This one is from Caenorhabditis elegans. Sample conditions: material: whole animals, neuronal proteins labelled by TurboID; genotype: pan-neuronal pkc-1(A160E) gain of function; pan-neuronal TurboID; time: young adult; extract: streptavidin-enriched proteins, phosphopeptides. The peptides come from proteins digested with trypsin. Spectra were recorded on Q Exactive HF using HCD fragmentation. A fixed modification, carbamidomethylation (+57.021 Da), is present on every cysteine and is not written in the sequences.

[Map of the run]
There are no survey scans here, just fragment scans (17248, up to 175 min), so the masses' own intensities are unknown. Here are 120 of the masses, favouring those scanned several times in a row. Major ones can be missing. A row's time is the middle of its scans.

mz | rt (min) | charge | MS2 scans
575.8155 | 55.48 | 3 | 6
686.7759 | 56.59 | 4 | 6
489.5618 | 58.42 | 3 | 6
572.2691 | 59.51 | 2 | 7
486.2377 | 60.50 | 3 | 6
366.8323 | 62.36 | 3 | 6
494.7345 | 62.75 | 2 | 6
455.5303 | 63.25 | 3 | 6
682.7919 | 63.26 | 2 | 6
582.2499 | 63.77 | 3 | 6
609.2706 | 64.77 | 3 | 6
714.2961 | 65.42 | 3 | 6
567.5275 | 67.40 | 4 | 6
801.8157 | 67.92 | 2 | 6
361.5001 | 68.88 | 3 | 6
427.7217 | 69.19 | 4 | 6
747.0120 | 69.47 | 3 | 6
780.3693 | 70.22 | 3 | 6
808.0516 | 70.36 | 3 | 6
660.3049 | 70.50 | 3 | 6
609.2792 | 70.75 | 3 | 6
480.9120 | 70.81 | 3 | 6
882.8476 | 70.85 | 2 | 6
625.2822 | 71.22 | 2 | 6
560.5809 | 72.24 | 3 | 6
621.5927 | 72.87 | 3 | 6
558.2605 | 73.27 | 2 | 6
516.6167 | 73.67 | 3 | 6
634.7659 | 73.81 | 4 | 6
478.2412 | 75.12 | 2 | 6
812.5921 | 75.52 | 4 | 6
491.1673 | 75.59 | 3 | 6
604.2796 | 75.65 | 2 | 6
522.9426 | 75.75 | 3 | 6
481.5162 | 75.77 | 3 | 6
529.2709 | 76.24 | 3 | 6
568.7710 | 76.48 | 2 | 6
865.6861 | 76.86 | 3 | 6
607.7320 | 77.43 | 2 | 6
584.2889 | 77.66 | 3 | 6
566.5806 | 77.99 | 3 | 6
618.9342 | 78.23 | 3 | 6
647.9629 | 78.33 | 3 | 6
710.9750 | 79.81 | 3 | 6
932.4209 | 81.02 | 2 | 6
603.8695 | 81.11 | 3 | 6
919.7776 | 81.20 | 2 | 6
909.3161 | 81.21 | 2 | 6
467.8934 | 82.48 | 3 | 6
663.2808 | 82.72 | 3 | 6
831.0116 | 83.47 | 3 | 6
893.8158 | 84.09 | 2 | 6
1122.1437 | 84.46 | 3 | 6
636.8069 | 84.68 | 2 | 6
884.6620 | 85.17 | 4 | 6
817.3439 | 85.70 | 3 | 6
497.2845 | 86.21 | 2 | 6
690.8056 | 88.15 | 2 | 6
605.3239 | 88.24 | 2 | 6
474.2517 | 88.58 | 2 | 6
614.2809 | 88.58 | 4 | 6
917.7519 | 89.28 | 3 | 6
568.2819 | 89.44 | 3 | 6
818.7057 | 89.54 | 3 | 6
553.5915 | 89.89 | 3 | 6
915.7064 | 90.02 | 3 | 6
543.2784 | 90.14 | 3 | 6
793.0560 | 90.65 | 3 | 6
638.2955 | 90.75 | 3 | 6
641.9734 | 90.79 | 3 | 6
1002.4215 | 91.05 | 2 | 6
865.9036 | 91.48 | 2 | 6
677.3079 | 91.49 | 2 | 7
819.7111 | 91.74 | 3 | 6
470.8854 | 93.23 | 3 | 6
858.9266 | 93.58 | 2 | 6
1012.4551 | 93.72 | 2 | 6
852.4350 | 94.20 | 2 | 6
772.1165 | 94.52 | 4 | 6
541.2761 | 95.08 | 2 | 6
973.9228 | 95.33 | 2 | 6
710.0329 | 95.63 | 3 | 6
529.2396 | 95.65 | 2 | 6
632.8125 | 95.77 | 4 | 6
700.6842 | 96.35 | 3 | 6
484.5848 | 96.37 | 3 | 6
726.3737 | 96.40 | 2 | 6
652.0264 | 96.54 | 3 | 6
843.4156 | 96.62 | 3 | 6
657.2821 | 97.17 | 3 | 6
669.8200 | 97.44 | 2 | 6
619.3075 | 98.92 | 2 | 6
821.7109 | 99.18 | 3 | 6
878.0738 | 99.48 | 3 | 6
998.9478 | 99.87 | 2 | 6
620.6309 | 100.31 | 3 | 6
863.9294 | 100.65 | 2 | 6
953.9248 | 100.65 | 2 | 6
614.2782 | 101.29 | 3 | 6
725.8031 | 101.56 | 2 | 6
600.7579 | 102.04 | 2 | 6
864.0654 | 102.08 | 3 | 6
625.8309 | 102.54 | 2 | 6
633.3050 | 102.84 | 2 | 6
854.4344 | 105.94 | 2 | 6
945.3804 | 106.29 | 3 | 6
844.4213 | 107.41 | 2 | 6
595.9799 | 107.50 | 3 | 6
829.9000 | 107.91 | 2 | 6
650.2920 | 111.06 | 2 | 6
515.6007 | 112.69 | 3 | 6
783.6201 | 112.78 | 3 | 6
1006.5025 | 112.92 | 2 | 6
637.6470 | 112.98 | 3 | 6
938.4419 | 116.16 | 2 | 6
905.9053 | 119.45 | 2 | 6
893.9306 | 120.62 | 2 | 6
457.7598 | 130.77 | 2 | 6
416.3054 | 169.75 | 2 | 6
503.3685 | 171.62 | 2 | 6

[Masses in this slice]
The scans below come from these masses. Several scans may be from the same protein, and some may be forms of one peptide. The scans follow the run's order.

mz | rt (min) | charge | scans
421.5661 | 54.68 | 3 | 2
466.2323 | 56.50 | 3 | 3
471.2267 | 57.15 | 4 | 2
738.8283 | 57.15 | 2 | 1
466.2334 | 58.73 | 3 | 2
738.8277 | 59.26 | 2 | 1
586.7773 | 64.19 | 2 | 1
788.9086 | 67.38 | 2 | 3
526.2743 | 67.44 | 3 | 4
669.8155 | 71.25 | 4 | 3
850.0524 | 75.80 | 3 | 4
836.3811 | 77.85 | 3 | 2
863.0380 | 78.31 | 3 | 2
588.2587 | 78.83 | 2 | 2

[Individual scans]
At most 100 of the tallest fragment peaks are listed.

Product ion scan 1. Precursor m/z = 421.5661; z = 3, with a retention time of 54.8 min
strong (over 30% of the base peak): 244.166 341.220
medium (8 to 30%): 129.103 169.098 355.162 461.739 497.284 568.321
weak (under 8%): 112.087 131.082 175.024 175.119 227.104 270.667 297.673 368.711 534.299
Peaks accounted for:
  112.087 imm(R-NH3)
  129.103 y1-H2O
  169.098 internal AP
  244.166 y2
  341.220 y3
  355.162 internal DAPA
  368.711 b7^2+
  461.739 b9^2+
  497.284 b4
  568.321 b5
Best match: RKPDAPAADPPK 0.90
From: 5'-AMP-activated protein kinase catalytic subunit alpha-2 (aak-2, Q95ZQ4)

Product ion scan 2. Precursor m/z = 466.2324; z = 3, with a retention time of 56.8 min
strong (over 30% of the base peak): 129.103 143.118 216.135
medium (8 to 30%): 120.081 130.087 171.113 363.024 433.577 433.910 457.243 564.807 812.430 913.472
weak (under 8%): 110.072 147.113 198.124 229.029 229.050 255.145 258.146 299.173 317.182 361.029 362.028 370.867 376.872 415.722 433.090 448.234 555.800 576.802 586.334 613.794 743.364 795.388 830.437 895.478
Peaks accounted for:
  129.103 y1-H2O
  130.087 y1-NH3
  143.118 a2
  147.113 y1
  171.113 b2
  198.124 internal SK-H2O
  216.135 internal SK
  258.146 b3
  415.722 y7^2+
  433.577 precursor-H3PO4^3+
  433.910 precursor-H3PO4^3+ isotope
  457.243 y8-H3PO4^2+
  564.807 y10-H3PO4^2+
  576.802 b11-H3PO4^2+
  613.794 y10^2+
  812.430 y7-H2O
  830.437 y7
  913.472 y8-H3PO4
Best match: GISKT[Phospho]PSDRVEK 0.90
From: Calcineurin-interacting protein 2 (cnp-2, Q9U2D6)

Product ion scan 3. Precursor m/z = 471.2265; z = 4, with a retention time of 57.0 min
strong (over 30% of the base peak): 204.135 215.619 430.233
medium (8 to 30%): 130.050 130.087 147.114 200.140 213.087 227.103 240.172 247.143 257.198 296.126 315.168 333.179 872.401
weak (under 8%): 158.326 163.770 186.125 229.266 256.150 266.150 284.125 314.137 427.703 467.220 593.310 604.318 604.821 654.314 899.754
Peaks accounted for: nothing assigned
Best match: none found

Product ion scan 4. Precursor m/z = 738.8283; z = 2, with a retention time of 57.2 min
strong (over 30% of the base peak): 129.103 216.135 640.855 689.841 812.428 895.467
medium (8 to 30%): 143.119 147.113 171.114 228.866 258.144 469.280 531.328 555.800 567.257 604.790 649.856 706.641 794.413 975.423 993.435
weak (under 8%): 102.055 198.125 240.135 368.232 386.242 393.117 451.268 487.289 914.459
Compared with scan 2, this peptide measures about 79.97 Da heavier. The peaks in common include that scan's b2, b3 and y1.
Peaks accounted for:
  102.055 imm(E)
  129.103 y1-H2O
  143.119 a2
  147.113 y1
  171.114 b2
  198.125 internal SK-H2O
  216.135 internal SK
  240.135 b3-H2O
  258.144 b3
  368.232 b4-H2O
  386.242 b4
  469.280 b5-H3PO4
  531.328 y4
  567.257 b5
  604.790 y10-H3PO4^2+
  689.841 precursor-H3PO4^2+
  812.428 y7-H3PO4
Best match: GISKT[Phospho]PS[Phospho]DRVEK 0.90; alternatively GIS[Phospho]KTPS[Phospho]DRVEK 0.10
The doubt is over which residue is modified.
From: Calcineurin-interacting protein 2 (cnp-2, Q9U2D6)

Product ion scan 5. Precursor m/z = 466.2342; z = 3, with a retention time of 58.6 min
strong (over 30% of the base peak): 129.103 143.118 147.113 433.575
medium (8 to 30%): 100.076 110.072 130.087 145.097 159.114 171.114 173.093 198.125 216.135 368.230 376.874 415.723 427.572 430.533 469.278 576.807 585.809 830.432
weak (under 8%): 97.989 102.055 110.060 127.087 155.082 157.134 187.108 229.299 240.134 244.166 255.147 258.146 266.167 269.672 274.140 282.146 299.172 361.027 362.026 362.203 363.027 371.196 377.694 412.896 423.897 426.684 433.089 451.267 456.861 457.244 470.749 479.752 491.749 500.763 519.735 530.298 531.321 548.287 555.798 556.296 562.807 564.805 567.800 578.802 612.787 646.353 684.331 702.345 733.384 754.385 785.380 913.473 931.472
The same precursor as scan 2, but 2 min later. A modification may sit on another residue here, which would move the fragments between the two sites. Recurring here: that scan's b2, y1, y7 and y7^2+.
Peaks accounted for:
  102.055 imm(E)
  129.103 y1-H2O
  130.087 y1-NH3
  143.118 a2
  147.113 y1
  171.114 b2
  240.134 b3-H3PO4
  258.146 y2-H2O
  266.167 y4^2+
  368.230 b4-H3PO4
  415.723 y7^2+
  433.575 precursor-H3PO4^3+
  457.244 y8-H2O^2+
  469.278 b5-H3PO4
  530.298 y9^2+
  531.321 y4
  564.805 y10-H3PO4^2+
  576.807 b11-H3PO4^2+
  646.353 y5
  684.331 internal PSDRVE
  733.384 y6
  830.432 y7
  913.473 y8-H2O
Best match: GIS[Phospho]KTPSDRVEK 0.95
From: Calcineurin-interacting protein 2 (cnp-2, Q9U2D6)

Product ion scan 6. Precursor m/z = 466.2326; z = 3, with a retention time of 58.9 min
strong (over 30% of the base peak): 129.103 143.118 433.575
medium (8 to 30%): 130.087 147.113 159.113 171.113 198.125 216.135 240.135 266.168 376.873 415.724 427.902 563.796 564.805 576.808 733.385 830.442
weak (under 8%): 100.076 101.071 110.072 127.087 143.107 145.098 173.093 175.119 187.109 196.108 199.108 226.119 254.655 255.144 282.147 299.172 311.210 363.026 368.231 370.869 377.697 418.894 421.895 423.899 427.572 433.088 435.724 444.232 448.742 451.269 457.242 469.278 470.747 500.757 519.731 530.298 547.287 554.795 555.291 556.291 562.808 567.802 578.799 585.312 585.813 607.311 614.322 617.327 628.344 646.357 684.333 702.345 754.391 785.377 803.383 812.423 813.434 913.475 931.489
The same precursor as scan 2, but 2 min later. A modification may sit on another residue here, which would move the fragments between the two sites. Shared peaks include scan 2's b2, y1, y7 and y7^2+.
Peaks accounted for:
  129.103 y1-H2O
  130.087 y1-NH3
  143.118 a2
  147.113 y1
  171.113 b2
  199.108 internal TP
  240.135 b3-H3PO4
  266.168 y4^2+
  368.231 b4-H3PO4
  415.724 y7^2+
  433.575 precursor-H3PO4^3+
  457.242 y8-H2O^2+
  469.278 b5-H3PO4
  530.298 y9^2+
  555.291 internal PSDRV
  564.805 y10-H3PO4^2+
  576.808 b11-H3PO4^2+
  628.344 y5-H2O
  646.357 y5
  684.333 internal PSDRVE
  733.385 y6
  812.423 y7-H2O
  830.442 y7
  913.475 y8-H2O
  931.489 y8
Best match: GIS[Phospho]KTPSDRVEK 0.98
From: Calcineurin-interacting protein 2 (cnp-2, Q9U2D6)

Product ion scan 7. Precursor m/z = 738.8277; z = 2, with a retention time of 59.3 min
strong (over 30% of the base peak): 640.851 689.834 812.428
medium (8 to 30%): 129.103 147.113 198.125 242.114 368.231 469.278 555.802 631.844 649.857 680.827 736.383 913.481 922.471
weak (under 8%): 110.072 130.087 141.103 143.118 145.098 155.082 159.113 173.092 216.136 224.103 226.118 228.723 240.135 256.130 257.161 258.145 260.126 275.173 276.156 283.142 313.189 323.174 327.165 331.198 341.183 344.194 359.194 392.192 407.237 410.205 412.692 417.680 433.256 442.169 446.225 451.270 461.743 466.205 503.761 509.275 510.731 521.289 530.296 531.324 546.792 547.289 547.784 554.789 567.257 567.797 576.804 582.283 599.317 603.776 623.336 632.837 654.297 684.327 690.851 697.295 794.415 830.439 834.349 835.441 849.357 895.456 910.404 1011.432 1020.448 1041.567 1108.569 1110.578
Same precursor as scan 4, but 2 min later. A modification may sit on another residue here, which would move the fragments between the two sites. Recurring here: scan 4's b5, y1 and y4.
Peaks accounted for:
  129.103 y1-H2O
  130.087 y1-NH3
  143.118 a2
  147.113 y1
  240.135 b3-H3PO4
  258.145 y2-H2O
  276.156 y2
  368.231 b4-H3PO4
  466.205 b4
  469.278 b5-H3PO4
  521.289 y9-H3PO4^2+
  531.324 y4
  567.257 b5
  689.834 precursor-H3PO4^2+
  812.428 y7-H3PO4
  910.404 y7
  913.481 y8-H3PO4
  1011.432 y8
  1041.567 y9-H3PO4
Best match: GIS[Phospho]KTPS[Phospho]DRVEK 0.99
From: Calcineurin-interacting protein 2 (cnp-2, Q9U2D6)

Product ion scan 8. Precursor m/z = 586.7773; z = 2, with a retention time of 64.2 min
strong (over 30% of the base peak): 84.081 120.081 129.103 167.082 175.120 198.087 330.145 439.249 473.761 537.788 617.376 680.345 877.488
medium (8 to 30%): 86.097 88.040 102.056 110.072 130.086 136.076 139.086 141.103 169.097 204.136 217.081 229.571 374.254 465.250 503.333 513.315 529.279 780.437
Peaks accounted for:
  84.081 imm(K-NH3)
  86.097 imm(L/I)
  136.076 imm(Y)
  175.120 y1
  198.087 b3-H3PO4
  439.249 y7^2+
  473.761 y8-H3PO4^2+
  503.333 y4
  537.788 precursor-H3PO4^2+
  617.376 y5
  780.437 y6
  877.488 y7
Best match: GAS[Phospho]PYNSLKR 0.98
From: Phorbol-ester/DAG-type domain-containing protein (citk-2, Q21025)

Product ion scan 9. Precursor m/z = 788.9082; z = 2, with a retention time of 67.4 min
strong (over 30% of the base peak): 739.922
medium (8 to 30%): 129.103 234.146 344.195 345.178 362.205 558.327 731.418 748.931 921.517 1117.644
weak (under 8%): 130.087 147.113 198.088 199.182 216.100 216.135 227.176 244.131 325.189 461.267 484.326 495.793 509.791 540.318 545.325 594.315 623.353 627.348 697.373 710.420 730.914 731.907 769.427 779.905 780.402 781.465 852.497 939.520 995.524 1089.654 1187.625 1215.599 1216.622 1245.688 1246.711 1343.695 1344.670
Peaks accounted for:
  129.103 y1-H2O
  130.087 y1-NH3
  147.113 y1
  198.088 internal QS-H2O
  199.182 a2
  216.100 internal QS
  216.135 y2-H2O
  227.176 b2
  234.146 y2
  325.189 internal PVQ
  344.195 y3-H2O
  345.178 y3-NH3
  362.205 y3
  484.326 b4
  509.791 b10-H3PO4^2+
  540.318 y5-H2O
  558.327 y5
  623.353 b12-H3PO4^2+
  627.348 y6-H3PO4
  710.420 b6
  739.922 precursor-H3PO4^2+
  769.427 y8-H3PO4
  779.905 precursor-H2O^2+
  780.402 precursor-NH3^2+
  781.465 b7
  852.497 b8
  921.517 b9-H3PO4
  995.524 y10-H3PO4
  1117.644 b11-H3PO4
Best match: LLTRPEAAS[Phospho]PVQSK 0.99
From: CCR4-NOT transcription complex subunit let-711 (let-711, Q20937)

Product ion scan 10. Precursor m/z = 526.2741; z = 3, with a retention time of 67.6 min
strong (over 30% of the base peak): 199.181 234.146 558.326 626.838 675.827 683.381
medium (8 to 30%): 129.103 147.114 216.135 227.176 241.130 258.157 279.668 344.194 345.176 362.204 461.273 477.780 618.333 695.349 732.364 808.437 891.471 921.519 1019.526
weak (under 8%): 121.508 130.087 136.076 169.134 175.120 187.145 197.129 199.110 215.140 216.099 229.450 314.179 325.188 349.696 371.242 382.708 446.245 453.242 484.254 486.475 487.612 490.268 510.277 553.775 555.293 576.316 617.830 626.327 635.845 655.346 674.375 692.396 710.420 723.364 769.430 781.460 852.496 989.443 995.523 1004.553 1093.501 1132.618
Same neutral mass as scan 9, in a different charge state and at about the same time. Shared peaks include scan 9's b2, b6, b7, b8, y1, y2, y3 and y5.
Peaks accounted for:
  129.103 y1-H2O
  130.087 y1-NH3
  147.114 y1
  169.134 internal PV-CO
  187.145 internal LT-CO
  197.129 internal PV
  199.181 a2
  215.140 internal LT
  216.099 internal QS
  216.135 y2-H2O
  227.176 b2
  234.146 y2
  258.157 internal TR
  279.668 y5^2+
  314.179 y6-H3PO4^2+
  325.188 internal PVQ
  344.194 y3-H2O
  345.176 y3-NH3
  349.696 y7-H3PO4^2+
  362.204 y3
  371.242 internal LTR
  461.273 y4
  484.254 internal TRPE
  558.326 y5
  576.316 y11-H3PO4^2+
  626.838 y12-H3PO4^2+
  675.827 y12^2+
  683.381 y13-H3PO4^2+
  710.420 b6
  723.364 y13-H2O^2+
  732.364 y13^2+
  769.430 y8-H3PO4
  781.460 b7
  852.496 b8
  921.519 b9-H3PO4
  995.523 y10-H3PO4
  1093.501 y10
Best match: LLTRPEAAS[Phospho]PVQSK 0.99
From: CCR4-NOT transcription complex subunit let-711 (let-711, Q20937)

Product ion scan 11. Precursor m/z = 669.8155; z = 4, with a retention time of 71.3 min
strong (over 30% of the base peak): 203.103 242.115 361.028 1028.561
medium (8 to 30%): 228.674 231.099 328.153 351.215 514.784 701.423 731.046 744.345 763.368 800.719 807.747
Peaks accounted for:
  203.103 internal TE-CO
  231.099 internal TE
  242.115 b3-H3PO4
  328.153 internal PTE
  351.215 y6^2+
  514.784 y9^2+
  701.423 y6
  1028.561 y9
Best match: GT[Phospho]TEGGDHLSNEELKPTEPVETKK 0.25; alternatively GTTEGGDHLS[Phospho]NEELKPTEPVETKK 0.20; alternatively GTT[Phospho]EGGDHLSNEELKPTEPVETKK 0.15
The doubt is over which residue is modified.
From: ADP-ribosylation factor GTPase-activating protein 1 (CELE_K02B12.7, P90904), if the peptide is right

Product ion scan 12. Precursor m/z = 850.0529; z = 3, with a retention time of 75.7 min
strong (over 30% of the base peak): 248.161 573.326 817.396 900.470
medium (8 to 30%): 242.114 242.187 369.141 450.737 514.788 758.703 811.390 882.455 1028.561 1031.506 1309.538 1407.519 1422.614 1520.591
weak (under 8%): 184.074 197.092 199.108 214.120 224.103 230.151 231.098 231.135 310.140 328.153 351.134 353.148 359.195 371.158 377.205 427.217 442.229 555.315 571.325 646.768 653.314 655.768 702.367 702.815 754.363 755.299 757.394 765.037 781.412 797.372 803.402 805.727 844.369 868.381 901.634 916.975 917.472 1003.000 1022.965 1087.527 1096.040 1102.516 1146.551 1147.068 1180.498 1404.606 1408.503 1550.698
Peaks accounted for:
  199.108 internal PT
  230.151 y2-H2O
  231.098 internal TE
  231.135 y2-NH3
  242.114 b3-H2O
  242.187 internal LK
  248.161 y2
  310.140 internal PTE-H2O
  328.153 internal PTE
  359.195 y3-H2O
  369.141 b8-H2O^2+
  371.158 b4-H2O
  377.205 y3
  427.217 internal TEPV
  442.229 y8-NH3^2+
  450.737 y8^2+
  514.788 y9^2+
  555.315 y5-H2O
  571.325 y10^2+
  573.326 y5
  653.314 internal PTEPVE
  702.367 y6
  755.299 b8
  757.394 y13^2+
  817.396 precursor-H3PO4^3+
  844.369 precursor-NH3^3+
  868.381 b9
  882.455 y8-H2O
  900.470 y8
  916.975 y16-H3PO4^2+
  917.472 y16-H3PO4^2+ isotope
  1003.000 y18-H3PO4^2+
  1028.561 y9
  1031.506 y19-H3PO4^2+
  1096.040 y20-H3PO4^2+
  1146.551 y21-H3PO4^2+
  1180.498 b12-H3PO4
  1309.538 b13-H3PO4
  1407.519 b13
  1422.614 b14-H3PO4
  1520.591 b14
  1550.698 b15-H3PO4
Best match: GTTEGGDHLS[Phospho]NEELKPTEPVETK 0.99
From: ADP-ribosylation factor GTPase-activating protein 1 (CELE_K02B12.7, P90904)

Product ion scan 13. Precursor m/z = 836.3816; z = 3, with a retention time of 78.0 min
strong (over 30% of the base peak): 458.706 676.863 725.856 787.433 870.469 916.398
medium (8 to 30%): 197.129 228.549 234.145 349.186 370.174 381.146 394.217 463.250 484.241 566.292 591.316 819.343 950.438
Peaks accounted for:
  197.129 internal PV
  234.145 y2
  370.174 internal PGSGA
  394.217 y7^2+
  463.250 y4
  484.241 internal PVSAE
  591.316 y5
  676.863 y14-H3PO4^2+
  725.856 y14^2+
  787.433 y7
  870.469 y8-H3PO4
  950.438 y8-H2O
Best match: ANSGEDPVSAEPGSGAIT[Phospho]PVQTQSK 0.90
From: CCR4-NOT transcription complex subunit let-711 (let-711, Q20937)

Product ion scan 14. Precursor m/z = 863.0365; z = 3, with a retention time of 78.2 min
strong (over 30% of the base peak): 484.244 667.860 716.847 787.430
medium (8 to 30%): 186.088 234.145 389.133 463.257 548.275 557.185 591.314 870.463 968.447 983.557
Against scan 13, this peptide measures about 79.96 Da heavier. The peaks in common include that scan's y2, y4, y5 and y7.
Peaks accounted for:
  186.088 b2
  234.145 y2
  389.133 internal SGED
  463.257 y4
  484.244 internal PVSAE
  557.185 b6-NH3
  591.314 y5
  716.847 y14-H3PO4^2+
  787.430 y7
  870.463 y8-H3PO4
  968.447 y8
  983.557 y9-H3PO4
Best match: ANSGEDPVSAEPGS[Phospho]GAIT[Phospho]PVQTQSK 0.85
From: CCR4-NOT transcription complex subunit let-711 (let-711, Q20937)

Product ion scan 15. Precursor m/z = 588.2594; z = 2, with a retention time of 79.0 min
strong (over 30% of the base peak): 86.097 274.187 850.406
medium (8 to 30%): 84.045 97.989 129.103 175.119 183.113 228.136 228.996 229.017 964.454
Peaks accounted for:
  86.097 imm(L/I)
  175.119 y1
  228.136 b2
  274.187 y2
  850.406 y8-H3PO4
  964.454 y9-H3PO4
Best match: INTGS[Phospho]FSDVR 0.40; alternatively INT[Phospho]GSFSDVR 0.30; alternatively INTGSFS[Phospho]DVR 0.15
The doubt is over which residue is modified.
From: ABC transporter domain-containing protein (abt-2, Q1RS86)

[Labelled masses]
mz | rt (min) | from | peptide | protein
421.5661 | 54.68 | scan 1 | RKPDAPAADPPK | aak-2
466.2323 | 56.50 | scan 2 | GISKT[Phospho]PSDRVEK | cnp-2
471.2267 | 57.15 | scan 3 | unknown | -
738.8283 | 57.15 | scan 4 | GISKT[Phospho]PS[Phospho]DRVEK (site uncertain) | cnp-2
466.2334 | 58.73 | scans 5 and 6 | GIS[Phospho]KTPSDRVEK | cnp-2
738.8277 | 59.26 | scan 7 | GIS[Phospho]KTPS[Phospho]DRVEK | cnp-2
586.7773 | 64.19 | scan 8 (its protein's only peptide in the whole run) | GAS[Phospho]PYNSLKR | citk-2 (rests on one peptide)
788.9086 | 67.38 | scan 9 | LLTRPEAAS[Phospho]PVQSK | let-711
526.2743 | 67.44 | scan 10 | LLTRPEAAS[Phospho]PVQSK | let-711
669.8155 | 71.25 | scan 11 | GT[Phospho]TEGGDHLSNEELKPTEPVETKK (only a guess) | ADP-ribosylation factor GTPase-activating protein 1 (P90904), if the peptide is right
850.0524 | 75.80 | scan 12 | GTTEGGDHLS[Phospho]NEELKPTEPVETK | ADP-ribosylation factor GTPase-activating protein 1 (P90904)
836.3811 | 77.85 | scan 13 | ANSGEDPVSAEPGSGAIT[Phospho]PVQTQSK | let-711
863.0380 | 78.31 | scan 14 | ANSGEDPVSAEPGS[Phospho]GAIT[Phospho]PVQTQSK | let-711
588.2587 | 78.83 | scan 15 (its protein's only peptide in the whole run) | INTGS[Phospho]FSDVR (site uncertain) | abt-2 (rests on one peptide)

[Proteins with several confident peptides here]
- Scans 9, 10, 13 and 14: 2 peptides of CCR4-NOT transcription complex subunit let-711 (let-711, Q20937). These scans cover residues 1507-1520 and 1804-1828 of its 2641 residues.